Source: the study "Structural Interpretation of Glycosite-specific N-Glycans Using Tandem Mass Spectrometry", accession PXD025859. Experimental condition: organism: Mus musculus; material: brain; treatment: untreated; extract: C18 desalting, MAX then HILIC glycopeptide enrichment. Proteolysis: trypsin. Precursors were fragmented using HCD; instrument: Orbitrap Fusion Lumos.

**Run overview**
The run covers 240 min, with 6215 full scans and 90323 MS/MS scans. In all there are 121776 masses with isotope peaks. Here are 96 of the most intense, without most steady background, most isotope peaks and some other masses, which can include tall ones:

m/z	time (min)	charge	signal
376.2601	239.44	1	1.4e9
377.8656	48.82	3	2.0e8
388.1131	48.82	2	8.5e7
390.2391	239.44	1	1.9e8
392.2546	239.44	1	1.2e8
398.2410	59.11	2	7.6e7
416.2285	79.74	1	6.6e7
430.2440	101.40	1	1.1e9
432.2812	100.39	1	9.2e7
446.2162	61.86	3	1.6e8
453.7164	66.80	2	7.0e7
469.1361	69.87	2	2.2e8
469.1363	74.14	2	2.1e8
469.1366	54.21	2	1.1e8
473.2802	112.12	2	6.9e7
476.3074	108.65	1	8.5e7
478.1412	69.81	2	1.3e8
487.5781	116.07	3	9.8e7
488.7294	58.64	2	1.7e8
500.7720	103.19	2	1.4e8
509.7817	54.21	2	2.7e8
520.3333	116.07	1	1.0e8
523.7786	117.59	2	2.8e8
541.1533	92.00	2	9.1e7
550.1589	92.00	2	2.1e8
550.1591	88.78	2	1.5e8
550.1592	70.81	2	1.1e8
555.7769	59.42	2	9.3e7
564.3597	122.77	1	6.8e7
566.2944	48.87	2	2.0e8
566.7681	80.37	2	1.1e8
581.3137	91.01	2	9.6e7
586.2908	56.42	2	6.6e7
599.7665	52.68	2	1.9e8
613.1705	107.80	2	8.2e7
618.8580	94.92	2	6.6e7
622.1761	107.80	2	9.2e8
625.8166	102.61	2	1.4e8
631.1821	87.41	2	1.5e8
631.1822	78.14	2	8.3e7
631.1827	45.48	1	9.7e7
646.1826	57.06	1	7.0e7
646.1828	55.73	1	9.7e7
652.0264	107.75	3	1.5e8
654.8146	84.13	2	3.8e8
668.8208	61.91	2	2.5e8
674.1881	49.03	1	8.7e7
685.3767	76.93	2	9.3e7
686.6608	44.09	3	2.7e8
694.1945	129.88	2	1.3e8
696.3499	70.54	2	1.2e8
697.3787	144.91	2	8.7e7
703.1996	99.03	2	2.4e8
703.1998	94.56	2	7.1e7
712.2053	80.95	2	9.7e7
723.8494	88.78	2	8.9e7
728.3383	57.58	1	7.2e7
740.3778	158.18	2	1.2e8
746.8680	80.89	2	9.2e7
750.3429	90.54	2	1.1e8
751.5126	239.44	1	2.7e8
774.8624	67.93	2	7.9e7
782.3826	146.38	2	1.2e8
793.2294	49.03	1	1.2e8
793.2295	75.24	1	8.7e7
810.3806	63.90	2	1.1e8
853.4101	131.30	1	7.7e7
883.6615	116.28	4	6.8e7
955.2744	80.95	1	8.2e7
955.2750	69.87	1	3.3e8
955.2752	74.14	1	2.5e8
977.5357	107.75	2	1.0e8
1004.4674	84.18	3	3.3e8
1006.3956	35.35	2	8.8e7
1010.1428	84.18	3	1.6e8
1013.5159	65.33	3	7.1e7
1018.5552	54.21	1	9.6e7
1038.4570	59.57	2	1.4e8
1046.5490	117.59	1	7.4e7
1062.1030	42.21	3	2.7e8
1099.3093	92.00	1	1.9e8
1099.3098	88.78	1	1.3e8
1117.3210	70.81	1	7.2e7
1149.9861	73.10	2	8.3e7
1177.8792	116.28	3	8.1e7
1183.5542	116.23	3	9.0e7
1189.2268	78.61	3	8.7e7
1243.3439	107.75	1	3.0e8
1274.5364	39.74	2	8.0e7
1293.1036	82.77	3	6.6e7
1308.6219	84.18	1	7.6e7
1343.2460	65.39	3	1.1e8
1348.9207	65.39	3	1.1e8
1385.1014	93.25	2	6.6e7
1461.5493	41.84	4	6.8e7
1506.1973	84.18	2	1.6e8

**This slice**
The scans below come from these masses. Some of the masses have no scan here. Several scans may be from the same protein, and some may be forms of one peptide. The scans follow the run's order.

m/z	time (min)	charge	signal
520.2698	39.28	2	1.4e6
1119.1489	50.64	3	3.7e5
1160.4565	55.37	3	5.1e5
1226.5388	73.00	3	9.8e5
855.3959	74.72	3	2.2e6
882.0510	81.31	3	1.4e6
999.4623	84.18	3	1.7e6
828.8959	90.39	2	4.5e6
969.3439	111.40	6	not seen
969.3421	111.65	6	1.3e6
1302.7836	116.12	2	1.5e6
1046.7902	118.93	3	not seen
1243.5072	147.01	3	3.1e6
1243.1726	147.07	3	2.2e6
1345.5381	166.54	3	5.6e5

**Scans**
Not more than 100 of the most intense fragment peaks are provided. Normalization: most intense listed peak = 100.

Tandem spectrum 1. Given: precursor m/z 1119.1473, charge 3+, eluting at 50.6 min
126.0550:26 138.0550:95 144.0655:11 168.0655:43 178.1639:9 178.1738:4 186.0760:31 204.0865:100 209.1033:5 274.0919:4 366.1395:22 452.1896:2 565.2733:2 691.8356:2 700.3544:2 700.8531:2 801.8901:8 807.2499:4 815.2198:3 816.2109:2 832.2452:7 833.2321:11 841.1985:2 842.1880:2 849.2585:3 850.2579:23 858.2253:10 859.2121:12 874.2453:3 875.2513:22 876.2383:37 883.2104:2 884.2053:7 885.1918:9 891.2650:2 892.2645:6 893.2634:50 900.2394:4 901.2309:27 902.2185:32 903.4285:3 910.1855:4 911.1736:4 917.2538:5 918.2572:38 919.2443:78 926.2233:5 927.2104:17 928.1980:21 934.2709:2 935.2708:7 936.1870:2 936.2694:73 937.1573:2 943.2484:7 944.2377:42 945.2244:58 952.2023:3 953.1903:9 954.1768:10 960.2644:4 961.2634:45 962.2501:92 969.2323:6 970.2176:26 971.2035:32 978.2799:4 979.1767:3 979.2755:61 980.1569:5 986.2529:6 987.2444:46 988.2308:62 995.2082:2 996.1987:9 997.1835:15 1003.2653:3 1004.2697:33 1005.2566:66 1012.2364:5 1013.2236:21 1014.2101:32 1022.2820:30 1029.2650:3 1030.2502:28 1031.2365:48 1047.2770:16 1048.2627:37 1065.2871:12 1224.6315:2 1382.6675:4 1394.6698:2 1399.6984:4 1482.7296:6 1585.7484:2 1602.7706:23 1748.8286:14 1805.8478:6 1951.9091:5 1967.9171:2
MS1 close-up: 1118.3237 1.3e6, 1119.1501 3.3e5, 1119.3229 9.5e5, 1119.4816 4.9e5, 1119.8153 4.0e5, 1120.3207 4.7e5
Fragment assignments: 209.1033 -> b2 +AH, 452.1896 -> b4 +NE, 565.2733 -> b5 +L, 138.0550 -> HexNAc fragment oxonium, 144.0655 -> HexNAc fragment oxonium, 168.0655 -> HexNAc-2H2O oxonium, 186.0760 -> HexNAc-H2O oxonium, 204.0865 -> HexNAc oxonium, 366.1395 -> HexHexNAc oxonium, 700.3544 -> Y0(2+), 801.8901 -> Y1(2+), 903.4285 -> Y2(2+), 1399.6984 -> Y0, 1602.7706 -> Y1, 1748.8286 -> Y1+Fuc, 1805.8478 -> Y2, 1951.9091 -> Y2+Fuc, 1967.9171 -> Y3, 700.8531 -> Y0(2+)+i
Interpretation: AHNELGTNSTSLR plus an N-glycan near 1956 Da; its composition is open
Estimated confidence: 90%
Alternative assignments: none in contention

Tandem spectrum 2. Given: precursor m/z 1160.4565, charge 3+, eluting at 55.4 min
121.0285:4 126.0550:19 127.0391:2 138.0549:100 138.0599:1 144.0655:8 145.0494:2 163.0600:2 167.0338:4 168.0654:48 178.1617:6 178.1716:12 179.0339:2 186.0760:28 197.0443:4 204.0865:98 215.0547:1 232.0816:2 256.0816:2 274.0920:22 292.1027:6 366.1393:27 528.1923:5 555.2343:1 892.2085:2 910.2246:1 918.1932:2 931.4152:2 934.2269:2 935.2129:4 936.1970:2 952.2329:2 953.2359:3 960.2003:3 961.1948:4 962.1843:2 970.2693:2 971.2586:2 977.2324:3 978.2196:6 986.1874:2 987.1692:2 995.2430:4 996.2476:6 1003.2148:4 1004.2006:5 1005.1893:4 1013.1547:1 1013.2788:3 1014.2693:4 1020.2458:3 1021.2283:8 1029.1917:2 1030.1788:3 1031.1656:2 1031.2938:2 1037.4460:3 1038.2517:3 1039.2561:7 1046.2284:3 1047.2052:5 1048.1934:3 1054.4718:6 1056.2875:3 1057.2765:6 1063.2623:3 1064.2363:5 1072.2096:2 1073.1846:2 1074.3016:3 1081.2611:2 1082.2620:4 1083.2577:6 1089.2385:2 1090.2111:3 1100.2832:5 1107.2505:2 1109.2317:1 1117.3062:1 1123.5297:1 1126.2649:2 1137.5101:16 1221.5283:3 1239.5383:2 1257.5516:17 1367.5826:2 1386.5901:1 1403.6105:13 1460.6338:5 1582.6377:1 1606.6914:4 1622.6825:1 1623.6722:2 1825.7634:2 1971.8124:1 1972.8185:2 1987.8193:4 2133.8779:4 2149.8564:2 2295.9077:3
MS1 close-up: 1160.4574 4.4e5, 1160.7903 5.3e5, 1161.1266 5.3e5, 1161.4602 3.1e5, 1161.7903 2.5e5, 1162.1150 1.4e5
Fragment assignments: none made
Interpretation: not identified

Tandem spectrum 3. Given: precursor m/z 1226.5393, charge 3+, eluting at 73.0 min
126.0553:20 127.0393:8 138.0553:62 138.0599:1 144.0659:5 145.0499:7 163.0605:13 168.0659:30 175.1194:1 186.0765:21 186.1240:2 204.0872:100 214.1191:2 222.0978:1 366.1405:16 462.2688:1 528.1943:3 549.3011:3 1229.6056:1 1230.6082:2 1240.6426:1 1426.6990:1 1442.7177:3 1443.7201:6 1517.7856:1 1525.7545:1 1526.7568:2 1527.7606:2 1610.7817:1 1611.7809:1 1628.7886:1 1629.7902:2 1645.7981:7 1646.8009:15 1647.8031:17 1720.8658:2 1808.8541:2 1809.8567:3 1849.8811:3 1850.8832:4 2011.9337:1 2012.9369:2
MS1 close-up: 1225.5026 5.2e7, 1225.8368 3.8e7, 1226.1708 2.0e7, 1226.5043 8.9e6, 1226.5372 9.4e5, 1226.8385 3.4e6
Fragment assignments: none made
Interpretation: no confident match

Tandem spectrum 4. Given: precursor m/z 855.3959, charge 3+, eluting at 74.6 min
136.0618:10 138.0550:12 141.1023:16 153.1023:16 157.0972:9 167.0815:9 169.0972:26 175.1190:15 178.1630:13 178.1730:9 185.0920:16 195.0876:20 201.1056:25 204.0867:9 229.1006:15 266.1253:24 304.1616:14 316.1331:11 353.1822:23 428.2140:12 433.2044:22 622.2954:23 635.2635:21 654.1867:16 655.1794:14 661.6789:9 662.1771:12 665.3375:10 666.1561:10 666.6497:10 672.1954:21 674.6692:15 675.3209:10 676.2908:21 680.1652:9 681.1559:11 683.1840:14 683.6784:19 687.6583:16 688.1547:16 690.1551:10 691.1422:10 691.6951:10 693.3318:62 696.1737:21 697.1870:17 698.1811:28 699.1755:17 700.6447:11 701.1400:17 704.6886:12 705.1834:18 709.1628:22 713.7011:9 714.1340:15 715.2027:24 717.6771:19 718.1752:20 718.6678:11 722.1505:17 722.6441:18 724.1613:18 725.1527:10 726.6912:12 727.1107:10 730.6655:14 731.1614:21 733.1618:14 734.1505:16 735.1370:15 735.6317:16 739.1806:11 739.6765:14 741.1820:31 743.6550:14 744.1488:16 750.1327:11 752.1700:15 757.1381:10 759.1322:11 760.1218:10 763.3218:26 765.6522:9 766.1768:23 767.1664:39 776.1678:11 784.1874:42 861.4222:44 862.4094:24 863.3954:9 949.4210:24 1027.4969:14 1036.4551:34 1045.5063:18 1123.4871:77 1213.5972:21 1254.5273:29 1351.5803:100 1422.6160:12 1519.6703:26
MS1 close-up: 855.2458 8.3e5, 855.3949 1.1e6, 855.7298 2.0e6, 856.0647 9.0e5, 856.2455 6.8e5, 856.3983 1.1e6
Fragment assignments: 175.1190 -> y1 +R, 304.1616 -> y2 +E, 433.2044 -> y3 +E, 635.2635 -> y5 +SD, 763.3218 -> y6 +Q, 949.4210 -> y8 +SV, 1036.4551 -> y9 +S, 1123.4871 -> y10 +S, 1254.5273 -> y11 +M, 1351.5803 -> y12 +P, 676.2908 -> y12(2+), 1422.6160 -> y13 +A, 1519.6703 -> y14 +P, 195.0876 -> b2 +GH, 266.1253 -> b3 +A, 622.2954 -> b7, 693.3318 -> b8 +A, 861.4222 -> b10 +PA, 1045.5063 -> b12 +PS, 1213.5972 -> b14 +PA, 675.3209 -> b8-18, 1027.4969 -> b12-18, 665.3375 -> a8, 316.1331 -> int. PMS, 353.1822 -> int. PAPS, 428.2140 -> int. PSTAA
Interpretation: GHAPSTAAPAPSPAPMSSSVQSDEER
Estimated confidence: 99%
Alternative assignments: none in contention

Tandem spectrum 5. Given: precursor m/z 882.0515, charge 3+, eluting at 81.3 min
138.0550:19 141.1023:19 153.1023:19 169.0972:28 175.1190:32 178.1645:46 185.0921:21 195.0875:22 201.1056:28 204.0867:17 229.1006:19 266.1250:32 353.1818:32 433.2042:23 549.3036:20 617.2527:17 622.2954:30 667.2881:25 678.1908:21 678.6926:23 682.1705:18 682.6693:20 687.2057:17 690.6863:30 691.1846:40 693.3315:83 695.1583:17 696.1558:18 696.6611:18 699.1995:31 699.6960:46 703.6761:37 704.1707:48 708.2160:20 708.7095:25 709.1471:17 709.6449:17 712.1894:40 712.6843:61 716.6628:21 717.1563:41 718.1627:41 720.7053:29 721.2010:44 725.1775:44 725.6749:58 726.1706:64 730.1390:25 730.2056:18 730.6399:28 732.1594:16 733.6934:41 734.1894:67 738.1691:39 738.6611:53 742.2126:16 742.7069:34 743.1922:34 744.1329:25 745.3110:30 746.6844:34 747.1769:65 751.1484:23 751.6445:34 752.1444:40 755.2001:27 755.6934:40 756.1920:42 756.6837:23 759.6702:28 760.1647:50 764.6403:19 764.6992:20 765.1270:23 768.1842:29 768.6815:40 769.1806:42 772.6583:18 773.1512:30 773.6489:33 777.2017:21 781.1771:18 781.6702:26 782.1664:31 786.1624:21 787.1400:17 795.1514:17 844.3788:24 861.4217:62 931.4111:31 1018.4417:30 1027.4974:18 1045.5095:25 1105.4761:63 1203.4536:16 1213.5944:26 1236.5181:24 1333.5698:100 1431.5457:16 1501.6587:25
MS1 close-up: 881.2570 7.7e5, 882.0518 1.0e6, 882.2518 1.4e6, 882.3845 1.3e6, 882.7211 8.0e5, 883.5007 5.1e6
Against scan 4, the neutral mass is about 79.97 Da heavier. The peaks in common include scan 4's b3, b7, b8, b10, b12, b14, y1 and y3. Shifted by that mass: that scan's y10 to 1203.4536, y12 to 1431.5457.
Fragment assignments: 175.1190 -> y1 +R, 433.2042 -> y3 +EE, 1203.4536 -> y10, 1431.5457 -> y12 +PM, 195.0875 -> b2 +GH, 266.1250 -> b3 +A, 622.2954 -> b7, 693.3315 -> b8 +A, 861.4217 -> b10 +PA, 1045.5095 -> b12 +PS, 1213.5944 -> b14 +PA, 617.2527 -> y5-98, 745.3110 -> y6-98, 844.3788 -> y7-98, 931.4111 -> y8-98, 1018.4417 -> y9-98, 1105.4761 -> y10-98, 1236.5181 -> y11-98, 1333.5698 -> y12-98, 667.2881 -> y12-98(2+), 1501.6587 -> y14-98, 1027.4974 -> b12-18, 353.1818 -> int. PAPS
Interpretation: GHAPSTAAPAPSPAPMSSSVQS[Phospho]DEER
Estimated confidence: 99%
Alternative assignments: none in contention

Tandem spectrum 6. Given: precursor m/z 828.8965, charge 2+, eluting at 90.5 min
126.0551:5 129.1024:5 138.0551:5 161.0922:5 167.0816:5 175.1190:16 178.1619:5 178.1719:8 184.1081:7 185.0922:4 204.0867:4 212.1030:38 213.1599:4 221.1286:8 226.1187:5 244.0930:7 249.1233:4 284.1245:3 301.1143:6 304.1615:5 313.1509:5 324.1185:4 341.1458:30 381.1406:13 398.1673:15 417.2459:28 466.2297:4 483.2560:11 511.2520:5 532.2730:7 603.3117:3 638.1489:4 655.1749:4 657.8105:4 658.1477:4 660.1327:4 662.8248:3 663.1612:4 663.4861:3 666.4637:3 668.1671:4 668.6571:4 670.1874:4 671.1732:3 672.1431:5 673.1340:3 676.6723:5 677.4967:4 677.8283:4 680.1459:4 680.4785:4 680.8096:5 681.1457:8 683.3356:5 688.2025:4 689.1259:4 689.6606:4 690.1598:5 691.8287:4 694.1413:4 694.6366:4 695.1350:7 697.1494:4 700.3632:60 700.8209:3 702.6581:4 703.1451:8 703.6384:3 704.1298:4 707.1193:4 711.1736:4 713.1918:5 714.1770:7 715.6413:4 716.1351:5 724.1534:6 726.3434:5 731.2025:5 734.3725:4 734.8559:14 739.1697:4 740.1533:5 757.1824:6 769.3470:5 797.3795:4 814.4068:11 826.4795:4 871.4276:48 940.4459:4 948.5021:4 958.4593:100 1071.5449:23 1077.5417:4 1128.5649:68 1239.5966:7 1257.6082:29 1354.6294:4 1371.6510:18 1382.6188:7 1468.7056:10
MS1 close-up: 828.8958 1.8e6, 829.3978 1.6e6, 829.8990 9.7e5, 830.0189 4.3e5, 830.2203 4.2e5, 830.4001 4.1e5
Fragment assignments: 175.1190 -> y1 +R, 304.1615 -> y2 +E, 417.2459 -> y3 +I, 532.2730 -> y4 +D, 603.3117 -> y5 +A, 700.3632 -> y6 +P, 814.4068 -> y7 +N, 871.4276 -> y8 +G, 958.4593 -> y9 +S, 1071.5449 -> y10 +L, 1128.5649 -> y11 +G, 1257.6082 -> y12 +E, 1371.6510 -> y13 +N, 1468.7056 -> y14 +P, 734.8559 -> y14(2+), 683.3356 -> y6-17, 797.3795 -> y7-17, 940.4459 -> y9-18, 1239.5966 -> y12-18, 1354.6294 -> y13-17, 726.3434 -> y14-17(2+), 161.0922 -> a2, 167.0816 -> int. SP-18, 184.1081 -> int. PN-28, 185.0922 -> int. SP, 212.1030 -> int. PN, 244.0930 -> int. NE, 284.1245 -> int. PAD, 301.1143 -> int. NEG, 341.1458 -> int. PNE, 398.1673 -> int. PNEG, 511.2520 -> int. PNEGL
Interpretation: TSPNEGLSGNPADIER
Estimated confidence: 50%
Alternative assignments: TSPNEGLSGNPADLER (50%)
The I/L forms fit the peaks equally well.

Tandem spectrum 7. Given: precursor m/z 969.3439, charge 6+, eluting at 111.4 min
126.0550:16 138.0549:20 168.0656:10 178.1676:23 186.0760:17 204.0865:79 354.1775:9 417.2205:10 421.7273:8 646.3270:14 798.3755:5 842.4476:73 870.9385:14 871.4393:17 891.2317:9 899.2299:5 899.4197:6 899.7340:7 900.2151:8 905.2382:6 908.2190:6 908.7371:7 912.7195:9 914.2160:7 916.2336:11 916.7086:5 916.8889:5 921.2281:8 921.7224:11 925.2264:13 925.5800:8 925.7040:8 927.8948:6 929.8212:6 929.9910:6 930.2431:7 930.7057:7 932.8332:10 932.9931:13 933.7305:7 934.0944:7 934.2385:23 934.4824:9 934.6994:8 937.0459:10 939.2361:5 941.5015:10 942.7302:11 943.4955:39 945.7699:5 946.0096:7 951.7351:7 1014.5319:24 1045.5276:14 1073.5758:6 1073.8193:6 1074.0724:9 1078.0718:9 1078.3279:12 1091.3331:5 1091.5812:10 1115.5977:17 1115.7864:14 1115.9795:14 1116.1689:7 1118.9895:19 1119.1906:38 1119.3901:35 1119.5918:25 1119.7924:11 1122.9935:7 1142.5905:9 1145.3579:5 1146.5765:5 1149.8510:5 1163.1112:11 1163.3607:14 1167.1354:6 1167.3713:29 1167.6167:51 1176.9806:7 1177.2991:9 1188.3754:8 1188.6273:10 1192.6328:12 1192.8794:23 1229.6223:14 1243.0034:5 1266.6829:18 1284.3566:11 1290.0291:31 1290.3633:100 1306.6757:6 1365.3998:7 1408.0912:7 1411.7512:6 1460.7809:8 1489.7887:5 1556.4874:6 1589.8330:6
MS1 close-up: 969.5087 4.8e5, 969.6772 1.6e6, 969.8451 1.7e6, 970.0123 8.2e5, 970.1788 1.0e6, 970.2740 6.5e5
Fragment assignments: none made
Interpretation: unidentified

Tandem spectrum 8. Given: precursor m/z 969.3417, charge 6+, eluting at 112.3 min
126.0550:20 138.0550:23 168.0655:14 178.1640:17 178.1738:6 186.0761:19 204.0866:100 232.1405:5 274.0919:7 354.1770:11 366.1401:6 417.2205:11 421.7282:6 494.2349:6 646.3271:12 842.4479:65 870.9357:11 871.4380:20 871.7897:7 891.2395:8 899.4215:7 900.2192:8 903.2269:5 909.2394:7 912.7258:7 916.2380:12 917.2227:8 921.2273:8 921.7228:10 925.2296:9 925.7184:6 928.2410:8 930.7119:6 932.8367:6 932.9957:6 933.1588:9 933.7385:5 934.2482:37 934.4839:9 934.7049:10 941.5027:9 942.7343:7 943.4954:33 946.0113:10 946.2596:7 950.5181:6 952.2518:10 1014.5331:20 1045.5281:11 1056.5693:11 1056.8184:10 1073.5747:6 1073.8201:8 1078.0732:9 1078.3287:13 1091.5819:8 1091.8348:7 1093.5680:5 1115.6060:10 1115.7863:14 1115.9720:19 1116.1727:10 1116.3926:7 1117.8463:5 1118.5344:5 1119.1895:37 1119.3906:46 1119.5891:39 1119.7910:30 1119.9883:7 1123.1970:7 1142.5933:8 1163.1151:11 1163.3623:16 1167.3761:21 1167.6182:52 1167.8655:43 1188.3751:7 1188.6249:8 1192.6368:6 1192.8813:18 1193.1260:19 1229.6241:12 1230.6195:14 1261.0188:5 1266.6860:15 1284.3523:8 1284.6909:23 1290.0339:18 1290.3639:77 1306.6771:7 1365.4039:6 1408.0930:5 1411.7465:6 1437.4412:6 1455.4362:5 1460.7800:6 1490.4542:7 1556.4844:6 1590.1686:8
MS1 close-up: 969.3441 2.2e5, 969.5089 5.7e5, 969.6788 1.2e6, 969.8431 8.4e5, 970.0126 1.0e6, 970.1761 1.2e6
Fragment assignments: none made
Interpretation: no reliable match

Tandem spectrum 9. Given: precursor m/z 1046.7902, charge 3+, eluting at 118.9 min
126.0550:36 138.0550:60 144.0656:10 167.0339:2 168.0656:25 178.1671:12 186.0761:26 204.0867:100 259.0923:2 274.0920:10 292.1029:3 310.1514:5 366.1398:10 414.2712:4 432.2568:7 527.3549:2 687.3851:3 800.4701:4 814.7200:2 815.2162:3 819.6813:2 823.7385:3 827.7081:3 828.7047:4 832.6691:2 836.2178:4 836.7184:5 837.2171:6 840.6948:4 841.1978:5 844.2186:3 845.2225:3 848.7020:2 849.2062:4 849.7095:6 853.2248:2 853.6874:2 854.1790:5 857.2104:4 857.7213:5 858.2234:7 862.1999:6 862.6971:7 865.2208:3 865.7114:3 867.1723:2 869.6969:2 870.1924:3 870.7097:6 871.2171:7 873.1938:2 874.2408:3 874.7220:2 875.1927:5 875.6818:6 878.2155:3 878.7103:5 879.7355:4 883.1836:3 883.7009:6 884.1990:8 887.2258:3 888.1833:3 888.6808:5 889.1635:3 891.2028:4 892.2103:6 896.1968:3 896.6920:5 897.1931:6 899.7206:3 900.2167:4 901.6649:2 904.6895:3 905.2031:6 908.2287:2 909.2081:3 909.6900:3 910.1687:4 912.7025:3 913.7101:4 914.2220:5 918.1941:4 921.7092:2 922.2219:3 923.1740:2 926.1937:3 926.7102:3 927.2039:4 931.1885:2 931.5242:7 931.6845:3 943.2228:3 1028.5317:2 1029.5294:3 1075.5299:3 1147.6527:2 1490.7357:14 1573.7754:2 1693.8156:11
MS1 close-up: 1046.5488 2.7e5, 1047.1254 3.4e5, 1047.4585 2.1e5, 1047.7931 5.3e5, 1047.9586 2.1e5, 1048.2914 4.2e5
Fragment assignments: 414.2712 -> y4, 527.3549 -> y5 +I, 687.3851 -> y6 +C[Carbamidomethyl], 800.4701 -> y7 +L, 1075.5299 -> y9 +C[Carbamidomethyl]D, 138.0550 -> HexNAc fragment oxonium, 144.0656 -> HexNAc fragment oxonium, 168.0656 -> HexNAc-2H2O oxonium, 186.0761 -> HexNAc-H2O oxonium, 204.0867 -> HexNAc oxonium, 366.1398 -> HexHexNAc oxonium, 1490.7357 -> Y0, 1693.8156 -> Y1
Interpretation: NSTLC[Carbamidomethyl]DLC[Carbamidomethyl]IGPLK plus an N-glycan near 1648 Da; its composition is open
Estimated confidence: 90%
Alternative assignments: none in contention

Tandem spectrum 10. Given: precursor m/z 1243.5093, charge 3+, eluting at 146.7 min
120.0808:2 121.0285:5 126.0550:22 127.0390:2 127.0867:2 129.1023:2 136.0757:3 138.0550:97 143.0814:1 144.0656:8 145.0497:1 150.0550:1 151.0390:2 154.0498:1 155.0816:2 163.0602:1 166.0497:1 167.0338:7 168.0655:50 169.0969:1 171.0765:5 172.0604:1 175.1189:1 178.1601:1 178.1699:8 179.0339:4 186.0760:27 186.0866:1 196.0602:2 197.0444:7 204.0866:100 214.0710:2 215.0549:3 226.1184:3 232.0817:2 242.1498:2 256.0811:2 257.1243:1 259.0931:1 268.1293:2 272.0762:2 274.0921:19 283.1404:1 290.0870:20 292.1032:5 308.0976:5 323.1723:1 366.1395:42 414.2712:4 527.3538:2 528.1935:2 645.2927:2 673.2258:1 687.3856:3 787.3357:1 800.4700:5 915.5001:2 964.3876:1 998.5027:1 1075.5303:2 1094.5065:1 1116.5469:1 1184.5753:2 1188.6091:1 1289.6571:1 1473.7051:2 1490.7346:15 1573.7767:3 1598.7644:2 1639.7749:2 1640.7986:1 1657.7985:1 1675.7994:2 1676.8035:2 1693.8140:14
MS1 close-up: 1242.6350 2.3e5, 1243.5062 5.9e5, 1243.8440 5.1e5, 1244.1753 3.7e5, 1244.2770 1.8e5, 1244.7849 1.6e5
Fragment assignments: 414.2712 -> y4, 527.3538 -> y5 +I, 687.3856 -> y6 +C[Carbamidomethyl], 800.4700 -> y7 +L, 915.5001 -> y8 +D, 1075.5303 -> y9 +C[Carbamidomethyl], 1188.6091 -> y10 +L, 1289.6571 -> y11 +T, 964.3876 -> b8, 129.1023 -> y1-18, 787.3357 -> b7-17, 138.0550 -> HexNAc fragment oxonium, 144.0656 -> HexNAc fragment oxonium, 168.0655 -> HexNAc-2H2O oxonium, 186.0760 -> HexNAc-H2O oxonium, 204.0866 -> HexNAc oxonium, 274.0921 -> NeuAc-H2O oxonium, 292.1032 -> NeuAc oxonium, 366.1395 -> HexHexNAc oxonium, 528.1935 -> Hex2HexNAc oxonium, 1490.7346 -> Y0, 1693.8140 -> Y1, 127.0867 -> int. GP-28, 155.0816 -> int. GP
Interpretation: NSTLC[Carbamidomethyl]DLC[Carbamidomethyl]IGPLK, glycosylated (about 2238 Da of glycan, composition uncertain)
Estimated confidence: 90%
Alternative assignments: none in contention

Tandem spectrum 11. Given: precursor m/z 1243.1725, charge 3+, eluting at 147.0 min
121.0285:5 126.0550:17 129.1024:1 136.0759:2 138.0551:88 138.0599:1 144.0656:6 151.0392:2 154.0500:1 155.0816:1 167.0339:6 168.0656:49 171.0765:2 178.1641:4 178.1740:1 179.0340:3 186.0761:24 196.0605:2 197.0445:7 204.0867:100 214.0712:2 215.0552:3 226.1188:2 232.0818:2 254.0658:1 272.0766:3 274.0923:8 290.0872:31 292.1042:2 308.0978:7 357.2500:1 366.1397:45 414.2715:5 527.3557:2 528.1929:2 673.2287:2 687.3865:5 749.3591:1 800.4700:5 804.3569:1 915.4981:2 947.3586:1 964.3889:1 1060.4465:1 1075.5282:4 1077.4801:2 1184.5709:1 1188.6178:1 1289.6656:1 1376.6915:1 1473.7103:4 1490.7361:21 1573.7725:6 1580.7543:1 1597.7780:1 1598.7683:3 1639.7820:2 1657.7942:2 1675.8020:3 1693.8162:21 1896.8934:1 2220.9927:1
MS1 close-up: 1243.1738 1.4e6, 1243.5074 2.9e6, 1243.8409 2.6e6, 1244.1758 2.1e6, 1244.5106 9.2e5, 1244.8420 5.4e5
Fragment assignments: 357.2500 -> y3 +PLK, 414.2715 -> y4 +G, 527.3557 -> y5 +I, 687.3865 -> y6 +C[Carbamidomethyl], 800.4700 -> y7 +L, 915.4981 -> y8 +D, 1075.5282 -> y9 +C[Carbamidomethyl], 1188.6178 -> y10 +L, 1289.6656 -> y11 +T, 1376.6915 -> y12 +S, 804.3569 -> b7, 964.3889 -> b8 +C[Carbamidomethyl], 1077.4801 -> b9 +I, 129.1024 -> y1-18, 947.3586 -> b8-17, 1060.4465 -> b9-17, 138.0551 -> HexNAc fragment oxonium, 144.0656 -> HexNAc fragment oxonium, 168.0656 -> HexNAc-2H2O oxonium, 186.0761 -> HexNAc-H2O oxonium, 204.0867 -> HexNAc oxonium, 290.0872 -> NeuGc-H2O oxonium, 308.0978 -> NeuGc oxonium, 366.1397 -> HexHexNAc oxonium, 528.1929 -> Hex2HexNAc oxonium, 1490.7361 -> Y0, 1693.8162 -> Y1, 1896.8934 -> Y2, 2220.9927 -> Y4, 155.0816 -> int. GP
Interpretation: NSTLC[Carbamidomethyl]DLC[Carbamidomethyl]IGPLK with an N-glycan of about 2237 Da, composition not settled
Estimated confidence: 90%
Alternative assignments: none in contention

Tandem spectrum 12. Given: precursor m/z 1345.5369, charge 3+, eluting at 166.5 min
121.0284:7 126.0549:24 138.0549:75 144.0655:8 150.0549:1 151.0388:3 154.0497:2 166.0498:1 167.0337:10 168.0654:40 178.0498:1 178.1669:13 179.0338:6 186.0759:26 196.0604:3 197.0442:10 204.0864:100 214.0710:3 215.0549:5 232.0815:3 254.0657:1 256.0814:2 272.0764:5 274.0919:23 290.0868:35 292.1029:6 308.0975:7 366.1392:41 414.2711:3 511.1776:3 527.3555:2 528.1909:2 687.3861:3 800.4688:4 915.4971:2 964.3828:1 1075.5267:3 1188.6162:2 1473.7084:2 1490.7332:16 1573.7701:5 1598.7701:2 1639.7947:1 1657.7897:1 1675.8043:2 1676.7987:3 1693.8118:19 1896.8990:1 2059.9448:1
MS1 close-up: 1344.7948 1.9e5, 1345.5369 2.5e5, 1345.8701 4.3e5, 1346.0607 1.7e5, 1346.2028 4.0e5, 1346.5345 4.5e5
Fragment assignments: 414.2711 -> y4, 527.3555 -> y5 +I, 687.3861 -> y6 +C[Carbamidomethyl], 800.4688 -> y7 +L, 915.4971 -> y8 +D, 1075.5267 -> y9 +C[Carbamidomethyl], 1188.6162 -> y10 +L, 964.3828 -> b8, 138.0549 -> HexNAc fragment oxonium, 144.0655 -> HexNAc fragment oxonium, 168.0654 -> HexNAc-2H2O oxonium, 186.0759 -> HexNAc-H2O oxonium, 204.0864 -> HexNAc oxonium, 290.0868 -> NeuGc-H2O oxonium, 308.0975 -> NeuGc oxonium, 366.1392 -> HexHexNAc oxonium, 528.1909 -> Hex2HexNAc oxonium, 1490.7332 -> Y0, 1693.8118 -> Y1, 1896.8990 -> Y2
Interpretation: NSTLC[Carbamidomethyl]DLC[Carbamidomethyl]IGPLK with an N-glycan of about 2544 Da, composition not settled
Estimated confidence: 90%
Alternative assignments: none in contention

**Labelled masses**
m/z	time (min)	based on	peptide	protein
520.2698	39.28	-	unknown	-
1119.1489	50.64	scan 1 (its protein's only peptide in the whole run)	AHNELGTNSTSLR carrying about 1956 Da of N-glycan of unsettled composition	Islr2 (rests on one peptide)
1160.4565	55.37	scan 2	unknown	-
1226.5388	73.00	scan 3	unknown	-
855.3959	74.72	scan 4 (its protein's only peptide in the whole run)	GHAPSTAAPAPSPAPMSSSVQSDEER	Tmem163 (rests on one peptide)
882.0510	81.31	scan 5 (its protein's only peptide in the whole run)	GHAPSTAAPAPSPAPMSSSVQS[Phospho]DEER	Tmem163 (rests on one peptide)
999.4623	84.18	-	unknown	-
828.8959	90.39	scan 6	TSPNEGLSGNPADIER (I or L uncertain)	Atp2b1
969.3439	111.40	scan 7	unknown	-
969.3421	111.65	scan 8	unknown	-
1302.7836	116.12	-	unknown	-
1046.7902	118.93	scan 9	NSTLC[Carbamidomethyl]DLC[Carbamidomethyl]IGPLK, glycosylated (about 1648 Da of glycan, composition uncertain)	Tf
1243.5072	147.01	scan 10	NSTLC[Carbamidomethyl]DLC[Carbamidomethyl]IGPLK plus an N-glycan near 2238 Da; its composition is open	Tf
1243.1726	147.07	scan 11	NSTLC[Carbamidomethyl]DLC[Carbamidomethyl]IGPLK, glycosylated (about 2237 Da of glycan, composition uncertain)	Tf
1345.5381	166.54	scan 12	NSTLC[Carbamidomethyl]DLC[Carbamidomethyl]IGPLK plus an N-glycan near 2544 Da; its composition is open	Tf